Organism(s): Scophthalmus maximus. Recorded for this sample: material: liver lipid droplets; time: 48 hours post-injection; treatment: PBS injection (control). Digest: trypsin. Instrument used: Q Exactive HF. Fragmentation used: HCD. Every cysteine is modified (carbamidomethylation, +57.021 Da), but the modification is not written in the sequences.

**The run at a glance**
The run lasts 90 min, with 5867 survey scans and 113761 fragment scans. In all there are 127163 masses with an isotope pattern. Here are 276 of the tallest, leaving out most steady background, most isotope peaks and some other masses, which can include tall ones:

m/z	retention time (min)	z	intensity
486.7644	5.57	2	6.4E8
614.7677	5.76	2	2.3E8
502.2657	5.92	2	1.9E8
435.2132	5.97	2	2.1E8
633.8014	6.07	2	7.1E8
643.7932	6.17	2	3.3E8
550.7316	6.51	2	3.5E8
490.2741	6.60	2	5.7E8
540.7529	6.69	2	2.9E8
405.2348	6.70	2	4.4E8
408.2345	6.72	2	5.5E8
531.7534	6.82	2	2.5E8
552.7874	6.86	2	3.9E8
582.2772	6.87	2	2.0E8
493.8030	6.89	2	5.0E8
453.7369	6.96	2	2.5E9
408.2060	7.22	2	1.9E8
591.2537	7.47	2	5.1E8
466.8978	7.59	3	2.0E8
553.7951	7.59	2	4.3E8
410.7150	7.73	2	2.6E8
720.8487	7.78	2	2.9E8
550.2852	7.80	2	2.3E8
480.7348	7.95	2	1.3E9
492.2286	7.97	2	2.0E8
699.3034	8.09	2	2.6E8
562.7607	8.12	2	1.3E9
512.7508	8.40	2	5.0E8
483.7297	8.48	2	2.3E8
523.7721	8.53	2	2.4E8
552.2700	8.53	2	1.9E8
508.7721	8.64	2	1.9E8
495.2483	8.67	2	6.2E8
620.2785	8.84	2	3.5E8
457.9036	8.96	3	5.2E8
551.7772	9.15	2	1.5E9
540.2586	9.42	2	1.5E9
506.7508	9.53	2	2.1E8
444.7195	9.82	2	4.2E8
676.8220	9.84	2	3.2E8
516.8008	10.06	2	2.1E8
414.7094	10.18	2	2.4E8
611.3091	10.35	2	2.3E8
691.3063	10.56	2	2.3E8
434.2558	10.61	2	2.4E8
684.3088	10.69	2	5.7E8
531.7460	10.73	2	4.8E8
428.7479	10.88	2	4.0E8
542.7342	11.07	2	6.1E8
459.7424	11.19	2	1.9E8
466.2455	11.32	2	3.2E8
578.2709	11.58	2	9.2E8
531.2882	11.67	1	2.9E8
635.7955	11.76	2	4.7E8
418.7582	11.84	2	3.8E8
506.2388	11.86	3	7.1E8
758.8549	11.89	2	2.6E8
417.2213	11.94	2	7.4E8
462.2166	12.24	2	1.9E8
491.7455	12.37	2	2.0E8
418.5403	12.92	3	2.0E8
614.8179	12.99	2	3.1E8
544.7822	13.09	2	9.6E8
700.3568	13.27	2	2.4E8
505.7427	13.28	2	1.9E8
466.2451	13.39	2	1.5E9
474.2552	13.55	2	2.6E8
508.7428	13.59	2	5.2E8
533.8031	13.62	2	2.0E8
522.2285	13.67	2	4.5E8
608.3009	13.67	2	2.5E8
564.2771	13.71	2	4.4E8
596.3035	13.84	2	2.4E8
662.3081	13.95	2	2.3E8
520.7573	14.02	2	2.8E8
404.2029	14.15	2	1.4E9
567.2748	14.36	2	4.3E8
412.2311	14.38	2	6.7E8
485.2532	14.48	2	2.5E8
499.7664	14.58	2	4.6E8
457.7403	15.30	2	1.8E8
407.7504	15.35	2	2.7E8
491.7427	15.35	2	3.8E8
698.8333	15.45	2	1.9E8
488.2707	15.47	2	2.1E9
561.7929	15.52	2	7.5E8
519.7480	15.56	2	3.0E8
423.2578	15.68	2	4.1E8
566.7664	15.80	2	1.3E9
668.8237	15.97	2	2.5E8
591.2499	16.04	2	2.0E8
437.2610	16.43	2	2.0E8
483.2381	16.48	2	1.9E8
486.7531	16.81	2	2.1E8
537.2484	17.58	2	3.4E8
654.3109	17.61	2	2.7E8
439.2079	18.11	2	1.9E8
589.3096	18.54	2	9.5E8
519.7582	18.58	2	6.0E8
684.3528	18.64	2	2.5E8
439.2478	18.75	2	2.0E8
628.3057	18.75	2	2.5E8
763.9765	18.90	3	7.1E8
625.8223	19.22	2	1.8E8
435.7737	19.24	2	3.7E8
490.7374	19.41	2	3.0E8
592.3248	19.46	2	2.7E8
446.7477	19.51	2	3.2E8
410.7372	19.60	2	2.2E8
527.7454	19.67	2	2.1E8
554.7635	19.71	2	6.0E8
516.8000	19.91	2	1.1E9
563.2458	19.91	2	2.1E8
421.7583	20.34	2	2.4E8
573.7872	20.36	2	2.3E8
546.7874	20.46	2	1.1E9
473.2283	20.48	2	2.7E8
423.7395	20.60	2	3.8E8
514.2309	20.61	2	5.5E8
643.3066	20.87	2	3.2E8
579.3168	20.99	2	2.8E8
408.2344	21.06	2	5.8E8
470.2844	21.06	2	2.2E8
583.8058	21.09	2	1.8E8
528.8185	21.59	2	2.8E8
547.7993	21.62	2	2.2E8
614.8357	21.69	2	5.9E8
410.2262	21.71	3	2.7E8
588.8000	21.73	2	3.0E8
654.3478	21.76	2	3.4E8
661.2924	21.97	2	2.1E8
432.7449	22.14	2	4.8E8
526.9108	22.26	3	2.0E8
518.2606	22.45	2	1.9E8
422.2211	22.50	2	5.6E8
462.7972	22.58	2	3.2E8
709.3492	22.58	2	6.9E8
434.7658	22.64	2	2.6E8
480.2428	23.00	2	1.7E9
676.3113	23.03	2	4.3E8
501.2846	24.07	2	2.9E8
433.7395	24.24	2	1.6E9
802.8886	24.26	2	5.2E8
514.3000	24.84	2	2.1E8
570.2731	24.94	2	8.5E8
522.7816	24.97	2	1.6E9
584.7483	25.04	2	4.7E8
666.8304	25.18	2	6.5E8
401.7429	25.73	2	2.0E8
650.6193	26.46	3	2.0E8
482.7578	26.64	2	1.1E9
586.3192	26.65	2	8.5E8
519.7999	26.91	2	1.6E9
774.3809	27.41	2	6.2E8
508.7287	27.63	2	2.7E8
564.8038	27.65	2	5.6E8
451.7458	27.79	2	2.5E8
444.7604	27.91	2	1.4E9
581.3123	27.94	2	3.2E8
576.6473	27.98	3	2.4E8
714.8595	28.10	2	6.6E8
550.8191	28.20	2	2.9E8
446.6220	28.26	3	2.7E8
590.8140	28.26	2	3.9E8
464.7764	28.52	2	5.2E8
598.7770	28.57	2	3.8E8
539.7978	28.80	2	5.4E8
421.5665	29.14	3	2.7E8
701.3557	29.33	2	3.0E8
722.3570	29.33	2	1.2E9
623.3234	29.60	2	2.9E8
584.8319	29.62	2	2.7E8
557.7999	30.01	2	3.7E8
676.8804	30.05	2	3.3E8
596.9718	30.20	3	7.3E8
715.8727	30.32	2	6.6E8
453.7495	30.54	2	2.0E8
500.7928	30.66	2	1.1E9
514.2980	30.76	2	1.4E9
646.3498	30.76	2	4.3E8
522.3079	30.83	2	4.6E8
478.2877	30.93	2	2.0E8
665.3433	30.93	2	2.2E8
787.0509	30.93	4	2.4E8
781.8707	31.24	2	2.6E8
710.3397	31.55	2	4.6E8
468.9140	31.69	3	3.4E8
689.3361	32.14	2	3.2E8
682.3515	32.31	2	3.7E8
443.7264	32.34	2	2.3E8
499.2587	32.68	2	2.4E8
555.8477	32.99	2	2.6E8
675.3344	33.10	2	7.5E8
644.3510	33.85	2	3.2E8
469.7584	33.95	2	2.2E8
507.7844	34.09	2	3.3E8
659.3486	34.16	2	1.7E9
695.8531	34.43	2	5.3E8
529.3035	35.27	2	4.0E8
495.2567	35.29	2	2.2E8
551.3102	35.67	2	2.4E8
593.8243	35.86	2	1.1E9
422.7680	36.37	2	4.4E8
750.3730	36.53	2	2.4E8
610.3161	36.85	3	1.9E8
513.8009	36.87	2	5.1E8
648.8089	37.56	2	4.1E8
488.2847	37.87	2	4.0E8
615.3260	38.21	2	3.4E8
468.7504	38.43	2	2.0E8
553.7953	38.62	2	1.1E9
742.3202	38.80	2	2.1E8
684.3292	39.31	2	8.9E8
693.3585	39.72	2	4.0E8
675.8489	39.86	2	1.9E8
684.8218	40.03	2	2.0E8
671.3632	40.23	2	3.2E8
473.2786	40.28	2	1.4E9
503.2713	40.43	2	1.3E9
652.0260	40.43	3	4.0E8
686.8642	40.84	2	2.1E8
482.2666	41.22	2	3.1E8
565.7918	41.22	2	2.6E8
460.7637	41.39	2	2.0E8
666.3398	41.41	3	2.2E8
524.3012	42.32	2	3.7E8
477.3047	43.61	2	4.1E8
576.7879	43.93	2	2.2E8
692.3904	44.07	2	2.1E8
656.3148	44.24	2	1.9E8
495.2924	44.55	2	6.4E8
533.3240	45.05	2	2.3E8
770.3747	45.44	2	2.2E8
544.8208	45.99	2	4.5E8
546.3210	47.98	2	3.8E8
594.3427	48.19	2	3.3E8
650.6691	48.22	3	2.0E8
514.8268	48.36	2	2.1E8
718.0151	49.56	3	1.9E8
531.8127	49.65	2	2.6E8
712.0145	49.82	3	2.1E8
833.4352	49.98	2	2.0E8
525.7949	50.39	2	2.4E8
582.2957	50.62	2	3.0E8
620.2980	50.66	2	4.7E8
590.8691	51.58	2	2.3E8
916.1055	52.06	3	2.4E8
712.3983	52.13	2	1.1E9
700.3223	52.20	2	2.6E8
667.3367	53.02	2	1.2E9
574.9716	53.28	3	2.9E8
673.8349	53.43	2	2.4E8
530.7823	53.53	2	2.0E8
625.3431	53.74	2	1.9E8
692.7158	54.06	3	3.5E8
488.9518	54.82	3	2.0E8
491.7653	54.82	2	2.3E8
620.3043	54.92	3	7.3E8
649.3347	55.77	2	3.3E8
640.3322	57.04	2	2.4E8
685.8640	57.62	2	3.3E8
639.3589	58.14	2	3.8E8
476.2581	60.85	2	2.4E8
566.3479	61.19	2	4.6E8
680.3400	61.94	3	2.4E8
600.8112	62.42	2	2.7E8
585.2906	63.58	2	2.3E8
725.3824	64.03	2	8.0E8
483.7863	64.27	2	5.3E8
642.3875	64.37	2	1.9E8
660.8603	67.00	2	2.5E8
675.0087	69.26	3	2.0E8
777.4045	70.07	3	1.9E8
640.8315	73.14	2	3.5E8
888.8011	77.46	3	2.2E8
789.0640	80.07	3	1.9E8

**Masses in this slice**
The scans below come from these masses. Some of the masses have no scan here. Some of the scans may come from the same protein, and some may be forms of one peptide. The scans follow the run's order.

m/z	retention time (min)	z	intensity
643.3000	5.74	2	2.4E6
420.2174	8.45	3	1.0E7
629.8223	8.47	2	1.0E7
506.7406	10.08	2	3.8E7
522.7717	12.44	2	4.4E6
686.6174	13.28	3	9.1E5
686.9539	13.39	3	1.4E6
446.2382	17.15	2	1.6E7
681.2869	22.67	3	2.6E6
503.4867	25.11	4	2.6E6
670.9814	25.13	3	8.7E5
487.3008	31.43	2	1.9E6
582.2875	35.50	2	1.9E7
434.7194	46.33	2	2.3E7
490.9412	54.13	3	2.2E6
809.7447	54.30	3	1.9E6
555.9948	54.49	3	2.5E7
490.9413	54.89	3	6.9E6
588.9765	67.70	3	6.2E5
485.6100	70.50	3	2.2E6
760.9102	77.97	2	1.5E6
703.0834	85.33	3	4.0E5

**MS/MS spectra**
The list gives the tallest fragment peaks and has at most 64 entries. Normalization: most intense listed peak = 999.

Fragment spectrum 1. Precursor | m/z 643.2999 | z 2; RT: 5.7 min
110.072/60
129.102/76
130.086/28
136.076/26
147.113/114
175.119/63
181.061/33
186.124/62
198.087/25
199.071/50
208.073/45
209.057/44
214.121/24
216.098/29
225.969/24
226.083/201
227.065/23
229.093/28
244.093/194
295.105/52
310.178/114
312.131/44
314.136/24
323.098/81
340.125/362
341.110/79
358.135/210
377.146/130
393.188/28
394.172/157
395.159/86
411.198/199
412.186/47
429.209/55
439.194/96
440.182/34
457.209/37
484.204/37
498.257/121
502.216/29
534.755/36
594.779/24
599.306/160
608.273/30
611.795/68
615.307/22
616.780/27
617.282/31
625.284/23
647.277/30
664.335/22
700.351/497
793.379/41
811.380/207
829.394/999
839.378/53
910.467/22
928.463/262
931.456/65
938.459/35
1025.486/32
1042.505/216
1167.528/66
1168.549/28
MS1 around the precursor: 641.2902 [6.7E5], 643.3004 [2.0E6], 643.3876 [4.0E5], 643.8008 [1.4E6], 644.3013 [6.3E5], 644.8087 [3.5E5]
Peptide candidates:
1. ENNVETTSTYK [99%]
Source protein: C1 inhibitor isoform 2 (serping1, A0A2U9BPJ8)
Assignments:
y1: 147.113
y2: 310.178
y4: 498.257
y5: 599.306
y6: 700.351
y7: 829.394
y8: 928.463
y9: 1042.505
b2: 244.093
b3: 358.135
b4: 457.209
y1-H2O: 129.102
y1-NH3: 130.086
y7-H2O: 811.380
y9-NH3: 1025.486
b2-H2O: 226.083
b2-NH3: 227.065
b3-H2O: 340.125
b3-NH3: 341.110
b4-H2O: 439.194
b4-NH3: 440.182
a2: 216.098
a4: 429.209
NV-CO internal: 186.124
NV internal: 214.121
NN internal: 229.093
imm(Y): 136.076

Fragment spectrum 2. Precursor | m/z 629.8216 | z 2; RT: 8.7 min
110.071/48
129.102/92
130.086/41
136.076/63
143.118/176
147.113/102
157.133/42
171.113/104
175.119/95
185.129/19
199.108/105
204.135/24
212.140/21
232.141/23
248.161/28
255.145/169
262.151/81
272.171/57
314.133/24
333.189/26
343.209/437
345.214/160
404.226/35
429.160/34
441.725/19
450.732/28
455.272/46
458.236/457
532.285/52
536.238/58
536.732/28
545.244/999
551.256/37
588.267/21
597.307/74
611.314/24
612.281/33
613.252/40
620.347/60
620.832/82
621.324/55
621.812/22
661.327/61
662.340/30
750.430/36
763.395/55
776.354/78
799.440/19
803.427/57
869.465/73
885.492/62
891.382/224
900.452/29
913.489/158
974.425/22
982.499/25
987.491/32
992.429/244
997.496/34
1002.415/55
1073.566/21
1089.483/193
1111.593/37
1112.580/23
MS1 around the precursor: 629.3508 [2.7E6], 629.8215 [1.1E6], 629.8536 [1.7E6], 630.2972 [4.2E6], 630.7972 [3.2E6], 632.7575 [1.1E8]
Peptide candidates:
1. SALSHTVSVDSR [99%]
Source protein: Putative sorting and assembly machinery component 50-like B-like isoform 2 (samm50l, A0A2U9B273)
Assignments:
y1: 175.119
y2: 262.151
y6: 662.340
y7: 763.395
y8: 900.452
y8++: 450.732
y9: 987.491
b6: 597.307
b10: 997.496
y4-H2O: 458.236
y8-H2O++: 441.725
imm(H): 110.071
Likely also present: GIPTDDEQATGR, 2+, precursor 630.30. Ions: b2 171.113, y2 232.141, y3 333.189, y4 404.226, y5 532.285, y6 661.327, y7 776.354, y8 891.382, y9 992.429, y10 1089.483

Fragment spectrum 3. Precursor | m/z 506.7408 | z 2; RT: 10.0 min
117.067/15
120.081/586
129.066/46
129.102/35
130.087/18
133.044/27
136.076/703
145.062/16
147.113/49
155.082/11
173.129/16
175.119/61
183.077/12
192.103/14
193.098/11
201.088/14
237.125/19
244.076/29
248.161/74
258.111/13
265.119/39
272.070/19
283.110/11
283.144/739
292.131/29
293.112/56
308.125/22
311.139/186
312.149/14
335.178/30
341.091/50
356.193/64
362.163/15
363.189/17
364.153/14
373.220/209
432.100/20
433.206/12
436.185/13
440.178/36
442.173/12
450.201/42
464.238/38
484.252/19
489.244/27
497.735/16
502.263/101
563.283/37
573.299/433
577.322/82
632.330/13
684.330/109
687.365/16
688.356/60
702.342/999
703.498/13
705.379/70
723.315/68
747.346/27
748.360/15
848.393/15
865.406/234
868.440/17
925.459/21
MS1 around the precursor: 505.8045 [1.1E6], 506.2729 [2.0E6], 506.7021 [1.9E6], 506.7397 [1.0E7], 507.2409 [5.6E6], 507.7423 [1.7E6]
Peptide candidates:
1. FYEAEPTR [99%]
Source protein: C1 inhibitor isoform 2 (serping1, A0A2U9BPJ8)
Assignments:
y1: 175.119
y3: 373.220
y4: 502.263
y5: 573.299
y6: 702.342
y7: 865.406
y7++: 433.206
b2: 311.139
b3: 440.178
y3-NH3: 356.193
y4-H2O: 484.252
y6-H2O: 684.330
a2: 283.144
precursor-H2O++: 497.735
EA-H2O internal: 183.077
EA internal: 201.088
YE-CO internal: 265.119
YE internal: 293.112
YEA internal: 364.153
imm(F): 120.081
imm(Y): 136.076
Likely also present: SGYQLTDTK, 2+, precursor 506.75. Ions: b2 145.062, y1 147.113, y2 248.161, b3 308.125, y3 363.189, b4 436.185, y4 464.238, y5 577.322, y6 705.379, y7 868.440, y8 925.459

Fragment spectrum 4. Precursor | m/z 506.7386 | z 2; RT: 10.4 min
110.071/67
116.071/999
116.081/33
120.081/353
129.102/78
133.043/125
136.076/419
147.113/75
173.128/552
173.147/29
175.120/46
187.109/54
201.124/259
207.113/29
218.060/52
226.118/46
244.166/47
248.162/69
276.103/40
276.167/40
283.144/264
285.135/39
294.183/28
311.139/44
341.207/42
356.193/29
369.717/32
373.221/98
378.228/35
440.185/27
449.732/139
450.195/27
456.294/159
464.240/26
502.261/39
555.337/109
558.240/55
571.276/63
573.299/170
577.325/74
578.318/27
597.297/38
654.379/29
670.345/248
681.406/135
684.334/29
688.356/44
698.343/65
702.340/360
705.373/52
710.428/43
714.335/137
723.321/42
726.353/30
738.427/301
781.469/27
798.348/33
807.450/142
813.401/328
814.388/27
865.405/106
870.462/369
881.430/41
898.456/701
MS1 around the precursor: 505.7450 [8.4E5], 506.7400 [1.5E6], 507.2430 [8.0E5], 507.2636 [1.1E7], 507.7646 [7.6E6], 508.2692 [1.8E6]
The same precursor as scan 3 and at about the same time. Recurring here: scan 3's b2, b3, y1, y3, y4, y5, y6 and y7.
Peptide candidates:
1. FYEAEPTR [99%]
Source protein: C1 inhibitor isoform 2 (serping1, A0A2U9BPJ8)
Assignments:
y1: 175.120
y2: 276.167
y3: 373.221
y4: 502.261
y5: 573.299
y6: 702.340
y7: 865.405
b2: 311.139
b3: 440.185
y3-NH3: 356.193
y6-H2O: 684.334
a2: 283.144
imm(F): 120.081
imm(Y): 136.076
Likely also present: SLVRPQGCP, 2+, precursor 507.26. Ions: y1 116.071, b2 201.124, y2 276.103, b4 456.294, b6 681.406, y6 714.335, b7 738.427, y7 813.401, b8 898.456

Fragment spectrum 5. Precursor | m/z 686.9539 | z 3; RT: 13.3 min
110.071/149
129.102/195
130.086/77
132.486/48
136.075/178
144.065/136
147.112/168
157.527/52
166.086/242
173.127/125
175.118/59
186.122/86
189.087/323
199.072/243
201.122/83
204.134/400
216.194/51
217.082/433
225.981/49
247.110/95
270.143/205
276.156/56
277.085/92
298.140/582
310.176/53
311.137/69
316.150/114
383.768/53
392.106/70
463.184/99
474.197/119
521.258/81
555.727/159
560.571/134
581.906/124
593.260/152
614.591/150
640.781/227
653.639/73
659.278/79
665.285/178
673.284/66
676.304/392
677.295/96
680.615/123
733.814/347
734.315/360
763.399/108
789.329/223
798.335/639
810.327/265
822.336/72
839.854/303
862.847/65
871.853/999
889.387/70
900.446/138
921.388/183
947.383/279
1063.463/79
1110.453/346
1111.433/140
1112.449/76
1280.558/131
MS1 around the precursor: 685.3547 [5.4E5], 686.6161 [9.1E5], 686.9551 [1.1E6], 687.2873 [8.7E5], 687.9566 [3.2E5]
Peptide candidates:
1. DTVM[+15.9949]EDAGIYHCESTEGK at M+1 [99%]
Source protein: C1 inhibitor isoform 2 (serping1, A0A2U9BPJ8)
Assignments:
y1: 147.112
y2: 204.134
y5: 521.258
y7: 810.327
y8: 947.383
y8++: 474.197
y9: 1110.453
y9++: 555.727
y11: 1280.558
y11++: 640.781
y12++: 676.304
y13++: 733.814
y14++: 798.335
y15++: 871.853
y16++: 921.388
y16+++: 614.591
b2: 217.082
b3: 316.150
b4: 463.184
y1-H2O: 129.102
y1-NH3: 130.086
y2-H2O: 186.122
y14-H2O++: 789.329
y15-CH4SO++: 839.854
y15-H2O++: 862.847
y16-CH4SO++: 889.387
b2-H2O: 199.072
b3-H2O: 298.140
a2: 189.087
precursor-CH4SO+++: 665.285
precursor-H2O+++: 680.615
TV-CO internal: 173.127
TV internal: 201.122
VM[+15.9949] internal: 247.110
M[+15.9949]E internal: 277.085
imm(H): 110.071
imm(Y): 136.075
y13++ isotope: 734.315

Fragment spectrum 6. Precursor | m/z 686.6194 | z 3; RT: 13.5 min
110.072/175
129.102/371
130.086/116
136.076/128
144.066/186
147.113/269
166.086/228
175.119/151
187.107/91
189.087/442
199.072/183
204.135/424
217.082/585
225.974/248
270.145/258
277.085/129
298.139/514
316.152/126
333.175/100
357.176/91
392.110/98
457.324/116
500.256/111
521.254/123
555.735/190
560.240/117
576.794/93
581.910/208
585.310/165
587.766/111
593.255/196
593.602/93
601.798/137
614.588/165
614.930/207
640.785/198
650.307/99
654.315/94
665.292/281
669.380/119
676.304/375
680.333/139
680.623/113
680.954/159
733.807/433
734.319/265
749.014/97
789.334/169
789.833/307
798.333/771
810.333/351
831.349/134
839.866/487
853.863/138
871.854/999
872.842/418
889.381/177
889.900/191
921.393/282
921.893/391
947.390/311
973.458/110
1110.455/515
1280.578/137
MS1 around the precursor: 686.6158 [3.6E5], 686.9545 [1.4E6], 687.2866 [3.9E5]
Peptide candidates:
1. DTVM[+15.9949]EDAGIYHCESTEGK [99%]
Source protein: C1 inhibitor isoform 2 (serping1, A0A2U9BPJ8)
Assignments:
y1: 147.113
y2: 204.135
y3: 333.175
y5: 521.254
y6: 650.307
y7: 810.333
y8: 947.390
y9: 1110.455
y9++: 555.735
y11: 1280.578
y11++: 640.785
y12++: 676.304
y13++: 733.807
y14++: 798.333
y15++: 871.854
y16++: 921.393
b2: 217.082
b3: 316.152
y1-H2O: 129.102
y1-NH3: 130.086
y2-NH3: 187.107
y14-H2O++: 789.334
y14-NH3++: 789.833
b2-H2O: 199.072
b3-H2O: 298.139
a2: 189.087
precursor-CH4SO+++: 665.292
precursor-H2O+++: 680.623
precursor-NH3+++: 680.954
M[+15.9949]E internal: 277.085
DAGI internal: 357.176
imm(H): 110.072
imm(Y): 136.076
y16++ isotope: 921.893

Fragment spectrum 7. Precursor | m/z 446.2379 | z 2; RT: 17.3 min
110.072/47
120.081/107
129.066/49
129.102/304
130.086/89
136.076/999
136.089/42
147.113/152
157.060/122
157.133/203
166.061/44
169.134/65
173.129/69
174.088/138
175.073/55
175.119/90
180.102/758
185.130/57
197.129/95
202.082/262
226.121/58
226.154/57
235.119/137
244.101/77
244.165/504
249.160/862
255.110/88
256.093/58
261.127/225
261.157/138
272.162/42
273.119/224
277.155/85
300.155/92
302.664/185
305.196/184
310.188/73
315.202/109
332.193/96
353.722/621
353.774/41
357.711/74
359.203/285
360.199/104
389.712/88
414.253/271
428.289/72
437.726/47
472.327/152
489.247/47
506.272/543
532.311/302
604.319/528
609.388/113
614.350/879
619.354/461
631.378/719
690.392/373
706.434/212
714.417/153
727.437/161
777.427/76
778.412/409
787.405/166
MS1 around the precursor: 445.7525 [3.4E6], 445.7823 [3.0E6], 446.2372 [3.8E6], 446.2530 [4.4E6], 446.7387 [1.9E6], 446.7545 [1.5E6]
Peptide candidates:
1. NSAIFPSR [99%]
Source protein: Putative sorting and assembly machinery component 50-like B-like isoform 2 (samm50l, A0A2U9B273)
Assignments:
y1: 175.119
y3: 359.203
y4: 506.272
y5: 619.354
y6: 690.392
y7: 777.427
b2: 202.082
b3: 273.119
y4-NH3: 489.247
b3-H2O: 255.110
b3-NH3: 256.093
a2: 174.088
precursor-NH3++: 437.726
SAI internal: 272.162
imm(F): 120.081

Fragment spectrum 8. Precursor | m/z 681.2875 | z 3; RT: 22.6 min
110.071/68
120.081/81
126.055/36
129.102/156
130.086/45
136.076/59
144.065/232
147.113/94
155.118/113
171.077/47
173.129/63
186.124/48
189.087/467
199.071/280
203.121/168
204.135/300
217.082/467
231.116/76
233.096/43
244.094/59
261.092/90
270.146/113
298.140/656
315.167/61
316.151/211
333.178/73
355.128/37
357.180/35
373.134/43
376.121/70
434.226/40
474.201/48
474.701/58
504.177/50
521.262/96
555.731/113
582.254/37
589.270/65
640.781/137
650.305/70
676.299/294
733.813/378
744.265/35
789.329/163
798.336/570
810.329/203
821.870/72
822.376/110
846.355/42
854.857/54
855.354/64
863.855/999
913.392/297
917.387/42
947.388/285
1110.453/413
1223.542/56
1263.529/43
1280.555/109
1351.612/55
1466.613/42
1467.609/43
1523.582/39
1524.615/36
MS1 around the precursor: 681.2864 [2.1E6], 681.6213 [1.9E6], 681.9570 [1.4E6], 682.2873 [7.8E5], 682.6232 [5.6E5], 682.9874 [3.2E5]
Relative to scan 6, the neutral mass is about 16.00 Da lighter. Shared peaks include that scan's y8, y9, y9++, y11, y11++, y12++, y13++ and y14++. Shifted by that mass, divided by the ion's charge: that scan's y15++ to 863.855, y16++ to 913.392.
Peptide candidates:
1. DTVMEDAGIYHCESTEGK [99%]
Source protein: C1 inhibitor isoform 2 (serping1, A0A2U9BPJ8)
Assignments:
y1: 147.113
y2: 204.135
y3: 333.178
y4: 434.226
y5: 521.262
y6: 650.305
y7: 810.329
y8: 947.388
y8++: 474.201
y9: 1110.453
y9++: 555.731
y10: 1223.542
y11: 1280.555
y11++: 640.781
y12: 1351.612
y12++: 676.299
y13: 1466.613
y13++: 733.813
y14++: 798.336
y15++: 863.855
y16++: 913.392
b2: 217.082
b3: 316.151
b15++: 855.354
y1-H2O: 129.102
y1-NH3: 130.086
y2-H2O: 186.124
y3-H2O: 315.167
y11-NH3: 1263.529
y14-H2O++: 789.329
y15-H2O++: 854.857
b2-H2O: 199.071
b3-H2O: 298.140
a2: 189.087
VM-CO internal: 203.121
VM internal: 231.116
ME-CO internal: 233.096
DAG internal: 244.094
ME internal: 261.092
DAGI internal: 357.180
EDAG internal: 373.134
MED internal: 376.121
imm(H): 110.071
imm(Y): 136.076
y13 isotope: 1467.609

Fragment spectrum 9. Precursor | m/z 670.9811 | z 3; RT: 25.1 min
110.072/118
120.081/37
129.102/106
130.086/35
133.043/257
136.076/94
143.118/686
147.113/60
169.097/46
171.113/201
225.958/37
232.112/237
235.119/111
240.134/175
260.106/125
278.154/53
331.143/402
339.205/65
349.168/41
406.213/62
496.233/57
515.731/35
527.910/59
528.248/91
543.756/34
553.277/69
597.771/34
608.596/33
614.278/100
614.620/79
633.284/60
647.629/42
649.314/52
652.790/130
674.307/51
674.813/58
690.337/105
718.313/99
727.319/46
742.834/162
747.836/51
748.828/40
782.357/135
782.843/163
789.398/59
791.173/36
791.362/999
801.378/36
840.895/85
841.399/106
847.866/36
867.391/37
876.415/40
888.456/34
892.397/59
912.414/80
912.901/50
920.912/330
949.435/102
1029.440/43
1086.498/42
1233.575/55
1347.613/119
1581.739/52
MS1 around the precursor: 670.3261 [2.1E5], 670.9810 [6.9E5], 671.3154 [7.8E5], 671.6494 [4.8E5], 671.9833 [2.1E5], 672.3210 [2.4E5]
Peptide candidates:
1. AVCVPHNFHCVHFQMK [99%]
Source protein: C1 inhibitor isoform 2 (serping1, A0A2U9BPJ8)
Assignments:
y1: 147.113
y2: 278.154
y3: 406.213
y4: 553.277
y5: 690.337
y6: 789.398
y7: 949.435
y8: 1086.498
y8++: 543.756
y9: 1233.575
y10: 1347.613
y10++: 674.307
y11++: 742.834
y12++: 791.362
y13++: 840.895
y14++: 920.912
y14+++: 614.278
b2: 171.113
b3: 331.143
b14++: 867.391
y1-H2O: 129.102
y1-NH3: 130.086
y12-NH3++: 782.843
b11-NH3++: 652.790
a2: 143.118
VC-CO internal: 232.112
PH internal: 235.119
VC internal: 260.106
PHNF internal: 496.233
PHNFH internal: 633.284
imm(H): 110.072
imm(F): 120.081
imm(C(cam)): 133.043
y10++ isotope: 674.813
y13++ isotope: 841.399

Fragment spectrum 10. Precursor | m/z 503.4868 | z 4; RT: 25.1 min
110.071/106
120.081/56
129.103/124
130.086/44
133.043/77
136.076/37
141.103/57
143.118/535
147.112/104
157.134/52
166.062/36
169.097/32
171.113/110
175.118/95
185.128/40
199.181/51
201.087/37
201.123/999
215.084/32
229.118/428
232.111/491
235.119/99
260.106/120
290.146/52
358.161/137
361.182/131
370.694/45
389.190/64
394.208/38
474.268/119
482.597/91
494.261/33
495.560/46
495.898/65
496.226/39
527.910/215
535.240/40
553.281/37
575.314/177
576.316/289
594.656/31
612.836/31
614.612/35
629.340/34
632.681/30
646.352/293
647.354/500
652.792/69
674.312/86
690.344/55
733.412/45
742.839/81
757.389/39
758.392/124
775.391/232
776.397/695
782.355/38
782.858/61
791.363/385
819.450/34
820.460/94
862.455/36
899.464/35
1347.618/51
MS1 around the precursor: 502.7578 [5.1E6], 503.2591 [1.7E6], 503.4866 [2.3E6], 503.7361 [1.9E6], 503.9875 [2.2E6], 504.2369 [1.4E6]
The same neutral mass as scan 9, at another charge and at about the same time. The peaks in common include that scan's b2, y1, y4, y5, y10, y10++, y11++ and y12++.
Peptide candidates:
1. AVCVPHNFHCVHFQMK [90%]
Source protein: C1 inhibitor isoform 2 (serping1, A0A2U9BPJ8)
Assignments:
y1: 147.112
y4: 553.281
y5: 690.344
y10: 1347.618
y10++: 674.312
y11++: 742.839
y11+++: 495.560
y12++: 791.363
y12+++: 527.910
b2: 171.113
y1-H2O: 129.103
y1-NH3: 130.086
y3-NH3: 389.190
y8-NH3++: 535.240
y12-NH3++: 782.858
b11-NH3++: 652.792
a2: 143.118
PHNF internal: 496.226
imm(H): 110.071
imm(F): 120.081
imm(C(cam)): 133.043
y11+++ isotope: 495.898
Likely also present: DLEATLADR, 2+, precursor 502.25. Ions: y1 175.118, b2 229.118, y2 290.146, b3 358.161, y3 361.182, y4 474.268, y5 575.314, y6 646.352, y7 775.391

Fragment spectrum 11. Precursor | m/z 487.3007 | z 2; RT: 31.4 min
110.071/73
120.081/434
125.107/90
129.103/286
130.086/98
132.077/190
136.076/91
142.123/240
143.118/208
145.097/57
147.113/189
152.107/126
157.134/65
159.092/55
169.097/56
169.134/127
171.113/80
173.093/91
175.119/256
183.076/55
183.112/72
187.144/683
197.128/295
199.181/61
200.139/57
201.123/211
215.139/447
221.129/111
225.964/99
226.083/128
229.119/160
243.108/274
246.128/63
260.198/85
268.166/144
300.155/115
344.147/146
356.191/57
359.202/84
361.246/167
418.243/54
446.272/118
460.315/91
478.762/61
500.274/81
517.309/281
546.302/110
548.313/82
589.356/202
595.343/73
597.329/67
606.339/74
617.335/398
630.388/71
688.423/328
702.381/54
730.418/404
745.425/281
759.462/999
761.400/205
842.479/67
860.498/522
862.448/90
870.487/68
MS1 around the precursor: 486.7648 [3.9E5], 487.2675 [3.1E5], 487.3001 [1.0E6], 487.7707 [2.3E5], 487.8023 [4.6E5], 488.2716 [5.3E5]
Peptide candidates:
1. LTAVEVTLK [99%]
Source protein: Enhancer of mRNA-decapping protein 4 (SMAX5B_015363, A0A2U9C0U1)
Assignments:
y1: 147.113
y2: 260.198
y3: 361.246
y4: 460.315
y5: 589.356
y6: 688.423
y7: 759.462
y8: 860.498
b2: 215.139
y1-H2O: 129.103
y1-NH3: 130.086
b2-H2O: 197.128
b3-H2O: 268.166
b6-H2O: 595.343
a2: 187.144
AVE internal: 300.155

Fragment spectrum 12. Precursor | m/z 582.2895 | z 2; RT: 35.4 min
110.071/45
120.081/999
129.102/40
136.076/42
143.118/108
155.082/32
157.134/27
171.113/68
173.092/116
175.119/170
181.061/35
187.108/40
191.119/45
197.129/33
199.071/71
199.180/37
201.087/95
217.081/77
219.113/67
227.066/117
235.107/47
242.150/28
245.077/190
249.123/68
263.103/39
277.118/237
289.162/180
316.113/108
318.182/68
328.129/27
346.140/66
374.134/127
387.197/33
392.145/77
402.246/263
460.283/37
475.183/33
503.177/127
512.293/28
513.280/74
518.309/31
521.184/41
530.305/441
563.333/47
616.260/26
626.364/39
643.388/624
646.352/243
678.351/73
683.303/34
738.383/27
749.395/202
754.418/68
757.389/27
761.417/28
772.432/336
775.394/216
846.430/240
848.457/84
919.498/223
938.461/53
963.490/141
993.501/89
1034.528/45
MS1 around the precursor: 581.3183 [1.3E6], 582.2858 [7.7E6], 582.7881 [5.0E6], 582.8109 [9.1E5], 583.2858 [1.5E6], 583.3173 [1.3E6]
Peptide candidates:
1. EDFELQLNR [99%]
Source protein: Putative sorting and assembly machinery component 50-like B-like isoform 2 (samm50l, A0A2U9B273)
Assignments:
y1: 175.119
y2: 289.162
y3: 402.246
y4: 530.305
y5: 643.388
y6: 772.432
y7: 919.498
y8: 1034.528
b2: 245.077
b3: 392.145
b4: 521.184
y4-H2O: 512.293
y4-NH3: 513.280
y5-NH3: 626.364
y6-H2O: 754.418
b2-H2O: 227.066
b3-H2O: 374.134
b4-H2O: 503.177
b5-H2O: 616.260
a2: 217.081
DF-CO internal: 235.107
LQ internal: 242.150
FE-CO internal: 249.123
DF internal: 263.103
FE internal: 277.118
imm(F): 120.081

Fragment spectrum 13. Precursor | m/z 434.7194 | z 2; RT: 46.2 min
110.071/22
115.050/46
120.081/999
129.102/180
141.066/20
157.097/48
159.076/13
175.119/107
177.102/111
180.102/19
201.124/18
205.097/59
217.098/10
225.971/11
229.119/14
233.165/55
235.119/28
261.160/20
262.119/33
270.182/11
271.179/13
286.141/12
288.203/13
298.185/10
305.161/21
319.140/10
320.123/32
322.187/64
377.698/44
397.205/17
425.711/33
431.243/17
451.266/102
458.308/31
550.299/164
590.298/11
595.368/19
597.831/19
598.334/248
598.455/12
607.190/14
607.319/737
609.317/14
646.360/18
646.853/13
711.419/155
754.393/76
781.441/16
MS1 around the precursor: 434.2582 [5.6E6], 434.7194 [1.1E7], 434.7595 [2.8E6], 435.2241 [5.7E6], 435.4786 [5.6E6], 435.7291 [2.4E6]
Peptide candidates:
1. GGFGDLFR [98%]
Source protein: Putative sorting and assembly machinery component 50-like B-like isoform 2 (samm50l, A0A2U9B273)
Assignments:
y1: 175.119
y2: 322.187
y4: 550.299
y5: 607.319
y6: 754.393
y6++: 377.698
b2: 115.050
b3: 262.119
b4: 319.140
y2-NH3: 305.161
y5-NH3: 590.298
y7-H2O++: 397.205
precursor-H2O++: 425.711
GF-CO internal: 177.102
DL-CO internal: 201.124
GF internal: 205.097
DL internal: 229.119
LF-CO internal: 233.165
LF internal: 261.160
GDL internal: 286.141
FGD internal: 320.123
imm(F): 120.081
Likely also present: GVIFYLR, 2+, precursor 434.26. Ions: b2 157.097, b3 270.182, y2 288.203, y3 451.266, y4 598.334, y5 711.419

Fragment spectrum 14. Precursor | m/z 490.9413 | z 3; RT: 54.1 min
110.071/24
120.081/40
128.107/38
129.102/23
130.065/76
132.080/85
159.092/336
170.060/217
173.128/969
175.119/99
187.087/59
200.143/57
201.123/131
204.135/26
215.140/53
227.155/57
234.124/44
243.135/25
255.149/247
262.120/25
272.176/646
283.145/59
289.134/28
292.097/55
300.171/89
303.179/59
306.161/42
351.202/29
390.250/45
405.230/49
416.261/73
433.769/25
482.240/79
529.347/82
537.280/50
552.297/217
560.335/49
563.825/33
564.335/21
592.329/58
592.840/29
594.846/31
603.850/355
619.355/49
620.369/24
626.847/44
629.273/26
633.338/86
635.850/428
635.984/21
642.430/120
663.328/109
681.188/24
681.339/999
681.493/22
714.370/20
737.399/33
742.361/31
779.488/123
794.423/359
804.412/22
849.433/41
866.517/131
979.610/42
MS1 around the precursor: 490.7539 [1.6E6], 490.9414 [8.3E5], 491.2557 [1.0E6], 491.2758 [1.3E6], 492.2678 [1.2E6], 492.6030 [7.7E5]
Peptide candidates:
1. SISGM[+15.9949]LSHLLLGAR [99%]
Source protein: C1 inhibitor isoform 2 (serping1, A0A2U9BPJ8)
Assignments:
y1: 175.119
y3: 303.179
y4: 416.261
y5: 529.347
y6: 642.430
y7: 779.488
y7++: 390.250
y8: 866.517
y8++: 433.769
y9: 979.610
y10++: 563.825
y11++: 592.329
y12++: 635.850
b2: 201.123
y11-CH4SO++: 560.335
y12-CH4SO++: 603.850
y12-H2O++: 626.847
a2: 173.128
SGM[+15.9949] internal: 292.097
imm(H): 110.071

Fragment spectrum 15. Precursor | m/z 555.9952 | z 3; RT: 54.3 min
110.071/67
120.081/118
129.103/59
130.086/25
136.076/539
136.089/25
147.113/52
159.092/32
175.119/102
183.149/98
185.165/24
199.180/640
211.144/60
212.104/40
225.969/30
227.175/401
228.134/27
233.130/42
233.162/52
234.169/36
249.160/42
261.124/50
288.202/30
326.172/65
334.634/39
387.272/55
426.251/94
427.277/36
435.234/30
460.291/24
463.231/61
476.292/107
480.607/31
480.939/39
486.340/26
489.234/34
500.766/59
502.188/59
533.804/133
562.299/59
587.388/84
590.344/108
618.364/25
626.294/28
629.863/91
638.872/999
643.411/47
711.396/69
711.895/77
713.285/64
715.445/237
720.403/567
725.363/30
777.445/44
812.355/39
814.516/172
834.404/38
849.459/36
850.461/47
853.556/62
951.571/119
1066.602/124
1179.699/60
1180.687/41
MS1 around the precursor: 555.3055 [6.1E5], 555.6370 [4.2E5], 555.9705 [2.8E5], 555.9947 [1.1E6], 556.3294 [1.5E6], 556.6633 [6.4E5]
Peptide candidates:
1. LLYPLDHVQTVVIR [99%]
Source protein: C1 inhibitor isoform 2 (serping1, A0A2U9BPJ8)
Assignments:
y1: 175.119
y2: 288.202
y3: 387.272
y4: 486.340
y5: 587.388
y6: 715.445
y7: 814.516
y8: 951.571
y8++: 476.292
y9: 1066.602
y9++: 533.804
y10++: 590.344
y11++: 638.872
y11+++: 426.251
y12++: 720.403
y12+++: 480.607
b2: 227.175
y11-H2O++: 629.863
y12-H2O++: 711.396
y12-NH3++: 711.895
a2: 199.180
PL-CO internal: 183.149
PL internal: 211.144
VQ internal: 228.134
YP-CO internal: 233.130
YP internal: 261.124
PLD internal: 326.172
PLDH internal: 463.231
YPLD internal: 489.234
PLDHV internal: 562.299
imm(H): 110.071
imm(Y): 136.076
y12+++ isotope: 480.939

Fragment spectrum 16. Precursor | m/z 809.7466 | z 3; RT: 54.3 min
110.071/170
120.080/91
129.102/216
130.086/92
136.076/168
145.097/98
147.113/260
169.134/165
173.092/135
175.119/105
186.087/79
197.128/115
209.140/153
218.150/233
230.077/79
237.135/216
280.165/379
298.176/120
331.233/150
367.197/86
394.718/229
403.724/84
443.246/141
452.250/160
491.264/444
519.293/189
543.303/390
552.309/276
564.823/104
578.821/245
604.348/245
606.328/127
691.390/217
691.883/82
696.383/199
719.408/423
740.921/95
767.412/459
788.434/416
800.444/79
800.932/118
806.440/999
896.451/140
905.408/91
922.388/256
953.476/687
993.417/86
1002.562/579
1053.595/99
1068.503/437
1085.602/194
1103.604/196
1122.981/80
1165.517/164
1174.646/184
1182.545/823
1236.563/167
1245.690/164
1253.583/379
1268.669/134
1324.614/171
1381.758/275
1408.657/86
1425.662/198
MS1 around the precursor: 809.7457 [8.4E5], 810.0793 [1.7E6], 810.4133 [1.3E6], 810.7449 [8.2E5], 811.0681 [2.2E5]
Peptide candidates:
1. KGGYLSISPVTAANDGEYLCLAK [99%]
Source protein: C1 inhibitor isoform 2 (serping1, A0A2U9BPJ8)
Assignments:
y1: 147.113
y2: 218.150
y3: 331.233
y4: 491.264
y5: 604.348
y6: 767.412
y7: 896.451
y8: 953.476
y9: 1068.503
y10: 1182.545
y11: 1253.583
y12: 1324.614
y13: 1425.662
b5: 519.293
b6: 606.328
b7: 719.408
b8: 806.440
b8++: 403.724
b9++: 452.250
b10: 1002.562
b11: 1103.604
b11++: 552.309
b12: 1174.646
b13: 1245.690
y1-H2O: 129.102
y1-NH3: 130.086
y10-NH3: 1165.517
y11-NH3: 1236.563
b8-H2O: 788.434
b8-H2O++: 394.718
b9-H2O++: 443.246
b11-H2O: 1085.602
b11-H2O++: 543.303
b12-H2O++: 578.821
TA-CO internal: 145.097
PV-CO internal: 169.134
TA internal: 173.092
AN internal: 186.087
PV internal: 197.128
ND internal: 230.077
ISP-H2O internal: 280.165
ISP internal: 298.176
imm(Y): 136.076

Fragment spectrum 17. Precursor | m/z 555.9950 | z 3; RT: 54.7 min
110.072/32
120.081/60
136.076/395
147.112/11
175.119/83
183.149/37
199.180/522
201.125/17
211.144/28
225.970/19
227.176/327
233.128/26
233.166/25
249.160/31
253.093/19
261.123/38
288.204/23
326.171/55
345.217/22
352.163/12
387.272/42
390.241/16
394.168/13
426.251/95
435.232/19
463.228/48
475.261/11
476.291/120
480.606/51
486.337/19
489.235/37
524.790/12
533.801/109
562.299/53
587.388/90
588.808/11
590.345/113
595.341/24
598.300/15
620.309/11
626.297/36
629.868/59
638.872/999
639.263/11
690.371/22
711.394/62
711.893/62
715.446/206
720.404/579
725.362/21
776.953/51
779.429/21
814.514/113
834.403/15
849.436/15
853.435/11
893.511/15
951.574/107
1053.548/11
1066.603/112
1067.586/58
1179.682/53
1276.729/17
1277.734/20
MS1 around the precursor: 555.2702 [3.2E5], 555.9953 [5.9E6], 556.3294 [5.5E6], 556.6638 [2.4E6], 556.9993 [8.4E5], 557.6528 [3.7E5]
The same precursor as scan 15 and at about the same time. The peaks in common include scan 15's y8++, y9, y9++, y10++, y11++, y11+++, y12++ and y12+++.
Peptide candidates:
1. LLYPLDHVQTVVIR [99%]
Source protein: C1 inhibitor isoform 2 (serping1, A0A2U9BPJ8)
Assignments:
y1: 175.119
y2: 288.204
y3: 387.272
y4: 486.337
y5: 587.388
y6: 715.446
y7: 814.514
y8: 951.574
y8++: 476.291
y9: 1066.603
y9++: 533.801
y10: 1179.682
y10++: 590.345
y11: 1276.729
y11++: 638.872
y11+++: 426.251
y12++: 720.404
y12+++: 480.606
y13++: 776.953
b2: 227.176
b3: 390.241
y11-H2O++: 629.868
y12-H2O++: 711.394
y12-NH3++: 711.893
a2: 199.180
PL-CO internal: 183.149
TV internal: 201.125
PL internal: 211.144
YP-CO internal: 233.128
DH internal: 253.093
YP internal: 261.123
PLD internal: 326.171
DHV internal: 352.163
PLDH internal: 463.228
YPLD internal: 489.235
PLDHV internal: 562.299
imm(H): 110.072
imm(Y): 136.076
y11 isotope: 1277.734

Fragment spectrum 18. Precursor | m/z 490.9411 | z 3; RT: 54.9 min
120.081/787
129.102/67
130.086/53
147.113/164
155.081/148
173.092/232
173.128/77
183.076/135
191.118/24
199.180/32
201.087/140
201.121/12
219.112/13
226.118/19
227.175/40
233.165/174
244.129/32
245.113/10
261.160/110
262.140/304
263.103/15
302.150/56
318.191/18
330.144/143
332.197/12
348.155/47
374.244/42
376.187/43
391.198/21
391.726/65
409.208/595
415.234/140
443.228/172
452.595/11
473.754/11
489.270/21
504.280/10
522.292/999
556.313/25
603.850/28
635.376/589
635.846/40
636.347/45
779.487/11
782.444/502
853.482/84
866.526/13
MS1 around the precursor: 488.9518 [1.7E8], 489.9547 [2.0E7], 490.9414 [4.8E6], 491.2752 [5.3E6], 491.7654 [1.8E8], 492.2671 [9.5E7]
Peptide candidates: no confident match

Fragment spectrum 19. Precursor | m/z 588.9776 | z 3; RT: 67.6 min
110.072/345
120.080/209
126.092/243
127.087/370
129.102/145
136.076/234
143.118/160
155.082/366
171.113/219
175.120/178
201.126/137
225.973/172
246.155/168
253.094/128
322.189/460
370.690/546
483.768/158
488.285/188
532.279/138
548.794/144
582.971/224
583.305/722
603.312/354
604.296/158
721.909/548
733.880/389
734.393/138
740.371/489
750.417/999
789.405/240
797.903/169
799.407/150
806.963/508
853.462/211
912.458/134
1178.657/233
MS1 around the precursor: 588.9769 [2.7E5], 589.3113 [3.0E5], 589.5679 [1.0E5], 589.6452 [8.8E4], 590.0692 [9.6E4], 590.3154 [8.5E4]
Peptide candidates: no reliable match

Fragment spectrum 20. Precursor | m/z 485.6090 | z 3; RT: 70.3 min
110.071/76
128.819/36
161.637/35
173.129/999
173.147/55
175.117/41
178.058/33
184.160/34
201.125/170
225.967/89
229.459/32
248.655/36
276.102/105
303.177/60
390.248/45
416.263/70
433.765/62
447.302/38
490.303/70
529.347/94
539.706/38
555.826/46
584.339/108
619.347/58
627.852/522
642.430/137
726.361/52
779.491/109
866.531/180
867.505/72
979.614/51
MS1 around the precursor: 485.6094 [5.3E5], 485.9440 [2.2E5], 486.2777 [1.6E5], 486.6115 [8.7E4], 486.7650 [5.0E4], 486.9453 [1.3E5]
Compared with scan 14, the neutral mass is about 16.00 Da lighter. Shared peaks include that scan's y4, y5, y6, y7, y7++, y8, y8++ and y9. Moved by the same mass, divided by the ion's charge: that scan's y10++ to 555.826, y11++ to 584.339, y12++ to 627.852.
Peptide candidates:
1. SISGMLSHLLLGAR [99%]
Source protein: C1 inhibitor isoform 2 (serping1, A0A2U9BPJ8)
Assignments:
y1: 175.117
y3: 303.177
y4: 416.263
y5: 529.347
y6: 642.430
y7: 779.491
y7++: 390.248
y8: 866.531
y8++: 433.765
y9: 979.614
y9++: 490.303
y10++: 555.826
y11++: 584.339
y12++: 627.852
b2: 201.125
y12-NH3++: 619.347
a2: 173.129
SGM internal: 276.102
imm(H): 110.071

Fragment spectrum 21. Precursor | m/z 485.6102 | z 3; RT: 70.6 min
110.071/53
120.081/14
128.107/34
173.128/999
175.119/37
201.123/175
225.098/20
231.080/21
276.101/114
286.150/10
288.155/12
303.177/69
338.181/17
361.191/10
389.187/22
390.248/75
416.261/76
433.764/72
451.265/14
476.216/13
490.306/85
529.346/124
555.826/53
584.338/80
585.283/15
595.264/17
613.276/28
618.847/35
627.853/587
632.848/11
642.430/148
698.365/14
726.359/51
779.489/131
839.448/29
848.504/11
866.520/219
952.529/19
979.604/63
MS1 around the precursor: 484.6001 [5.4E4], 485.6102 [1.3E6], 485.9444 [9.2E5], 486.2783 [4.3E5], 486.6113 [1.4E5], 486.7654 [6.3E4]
The same precursor as scan 20 and at about the same time. Shared peaks include scan 20's y7++, y8, y8++, y9, y9++, y10++, y11++ and y12++.
Peptide candidates:
1. SISGMLSHLLLGAR [99%]
Source protein: C1 inhibitor isoform 2 (serping1, A0A2U9BPJ8)
Assignments:
y1: 175.119
y3: 303.177
y4: 416.261
y5: 529.346
y6: 642.430
y7: 779.489
y7++: 390.248
y8: 866.520
y8++: 433.764
y9: 979.604
y9++: 490.306
y10++: 555.826
y11++: 584.338
y12++: 627.853
b2: 201.123
b3: 288.155
b5: 476.216
y3-NH3: 286.150
y8-H2O: 848.504
y12-H2O++: 618.847
a2: 173.128
SH internal: 225.098
SGM internal: 276.101
LSH internal: 338.181
ISGM internal: 389.187
LSHL internal: 451.265
imm(H): 110.071

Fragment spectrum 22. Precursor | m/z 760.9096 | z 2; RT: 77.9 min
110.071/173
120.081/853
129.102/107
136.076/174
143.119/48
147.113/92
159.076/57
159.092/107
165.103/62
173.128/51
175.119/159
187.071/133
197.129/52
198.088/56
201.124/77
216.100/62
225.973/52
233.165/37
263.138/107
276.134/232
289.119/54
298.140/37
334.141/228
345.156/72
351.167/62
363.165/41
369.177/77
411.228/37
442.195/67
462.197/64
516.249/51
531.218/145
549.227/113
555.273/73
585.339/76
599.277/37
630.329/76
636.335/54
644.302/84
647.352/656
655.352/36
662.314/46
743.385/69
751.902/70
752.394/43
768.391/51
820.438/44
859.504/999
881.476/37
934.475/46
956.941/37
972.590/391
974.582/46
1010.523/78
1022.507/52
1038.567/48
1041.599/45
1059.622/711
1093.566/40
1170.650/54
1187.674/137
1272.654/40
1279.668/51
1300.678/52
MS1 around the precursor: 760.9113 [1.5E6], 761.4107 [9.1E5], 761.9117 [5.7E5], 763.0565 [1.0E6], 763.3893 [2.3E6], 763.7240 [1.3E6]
Peptide candidates:
1. DAFQSIVLPVFER [99%]
Source protein: Enhancer of mRNA-decapping protein 4 (SMAX5B_015363, A0A2U9C0U1)
Assignments:
y1: 175.119
y5: 647.352
y7: 859.504
y8: 972.590
y9: 1059.622
y10: 1187.674
b2: 187.071
b3: 334.141
b4: 462.197
b5: 549.227
b6: 662.314
y5-NH3: 630.329
y9-H2O: 1041.599
y10-NH3: 1170.650
y10-H2O++: 585.339
b5-H2O: 531.218
b6-H2O: 644.302
a2: 159.076
precursor-H2O++: 751.902
precursor-NH3++: 752.394
SI-CO internal: 173.128
PV internal: 197.129
QS-H2O internal: 198.088
SI internal: 201.124
QS internal: 216.100
FQ internal: 276.134
FQS-H2O internal: 345.156
FQS internal: 363.165
imm(F): 120.081

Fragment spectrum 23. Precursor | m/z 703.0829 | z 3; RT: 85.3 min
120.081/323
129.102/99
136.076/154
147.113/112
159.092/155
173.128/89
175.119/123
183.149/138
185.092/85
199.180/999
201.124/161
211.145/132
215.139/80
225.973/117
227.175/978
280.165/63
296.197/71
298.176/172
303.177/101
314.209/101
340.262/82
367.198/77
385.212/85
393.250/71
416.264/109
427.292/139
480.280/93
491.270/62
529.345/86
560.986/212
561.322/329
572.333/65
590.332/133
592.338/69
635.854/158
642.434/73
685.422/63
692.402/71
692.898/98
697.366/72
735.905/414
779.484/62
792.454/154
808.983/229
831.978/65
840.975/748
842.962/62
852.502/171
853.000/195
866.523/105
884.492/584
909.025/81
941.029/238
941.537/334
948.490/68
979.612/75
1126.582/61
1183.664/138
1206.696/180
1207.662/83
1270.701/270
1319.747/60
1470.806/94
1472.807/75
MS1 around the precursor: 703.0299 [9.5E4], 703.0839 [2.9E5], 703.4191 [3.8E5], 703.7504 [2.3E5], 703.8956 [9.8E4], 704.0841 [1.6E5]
Compared with scan 14, the neutral mass is about 636.42 Da heavier. Recurring here: scan 14's y4, y5, y6, y7, y8, y9, y11++ and y12++.
Peptide candidates:
1. LLISPLSISGM[+15.9949]LSHLLLGAR [99%]
Source protein: C1 inhibitor isoform 2 (serping1, A0A2U9BPJ8)
Assignments:
y1: 175.119
y3: 303.177
y4: 416.264
y5: 529.345
y6: 642.434
y7: 779.484
y8: 866.523
y9: 979.612
y11: 1183.664
y11++: 592.338
y12: 1270.701
y12++: 635.854
y13++: 692.402
y14: 1470.806
y14++: 735.905
y15++: 792.454
y16++: 840.975
y17++: 884.492
y18++: 941.029
b2: 227.175
b3: 340.262
b4: 427.292
y12-CH4SO: 1206.696
y16-CH4SO++: 808.983
y16-H2O++: 831.978
y17-CH4SO++: 852.502
a2: 199.180
IS-CO internal: 173.128
PL-CO internal: 183.149
SP internal: 185.092
IS internal: 201.124
PL internal: 211.145
ISP-H2O internal: 280.165
LIS-H2O internal: 296.197
ISP internal: 298.176
LIS internal: 314.209
SPLS internal: 385.212
y13++ isotope: 692.898
y17-CH4SO++ isotope: 853.000
y18++ isotope: 941.537

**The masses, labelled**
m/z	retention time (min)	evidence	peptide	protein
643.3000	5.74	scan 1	ENNVETTSTYK	serping1
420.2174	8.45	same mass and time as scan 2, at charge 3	SALSHTVSVDSR	samm50l
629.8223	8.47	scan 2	SALSHTVSVDSR	samm50l
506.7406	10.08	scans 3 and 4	FYEAEPTR	serping1
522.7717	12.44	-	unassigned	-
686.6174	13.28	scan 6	DTVM[+15.9949]EDAGIYHCESTEGK	serping1
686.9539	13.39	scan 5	DTVM[+15.9949]EDAGIYHCESTEGK at M+1	serping1
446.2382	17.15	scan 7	NSAIFPSR	samm50l
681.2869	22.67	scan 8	DTVMEDAGIYHCESTEGK	serping1
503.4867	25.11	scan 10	AVCVPHNFHCVHFQMK	serping1
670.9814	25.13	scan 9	AVCVPHNFHCVHFQMK	serping1
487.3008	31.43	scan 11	LTAVEVTLK	Enhancer of mRNA-decapping protein 4 (A0A2U9C0U1)
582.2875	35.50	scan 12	EDFELQLNR	samm50l
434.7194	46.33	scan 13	GGFGDLFR	samm50l
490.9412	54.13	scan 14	SISGM[+15.9949]LSHLLLGAR	serping1
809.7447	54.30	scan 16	KGGYLSISPVTAANDGEYLCLAK	serping1
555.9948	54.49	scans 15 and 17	LLYPLDHVQTVVIR	serping1
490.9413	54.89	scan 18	unassigned	-
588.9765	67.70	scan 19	unassigned	-
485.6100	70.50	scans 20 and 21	SISGMLSHLLLGAR	serping1
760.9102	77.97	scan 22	DAFQSIVLPVFER	Enhancer of mRNA-decapping protein 4 (A0A2U9C0U1)
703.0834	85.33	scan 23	LLISPLSISGM[+15.9949]LSHLLLGAR	serping1

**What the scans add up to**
- Scans 1, 3, 4, 5, 6, 8, 9, 10, 14, 15, 16, 17, 20, 21 and 23: 8 peptides of C1 inhibitor isoform 2 (serping1, A0A2U9BPJ8). These scans cover residues 68-101, 165-196, 262-281, 291-306 and 341-348 of its 597 residues.
- Scans 2, 7, 12 and 13: 4 peptides of Putative sorting and assembly machinery component 50-like B-like isoform 2 (samm50l, A0A2U9B273). These scans cover residues 257-276, 299-307 and 386-393 of its 470 residues.
- Scans 11 and 22: 2 peptides of Enhancer of mRNA-decapping protein 4 (SMAX5B_015363, A0A2U9C0U1). These scans cover residues 1082-1090 and 1124-1136 of its 1406 residues.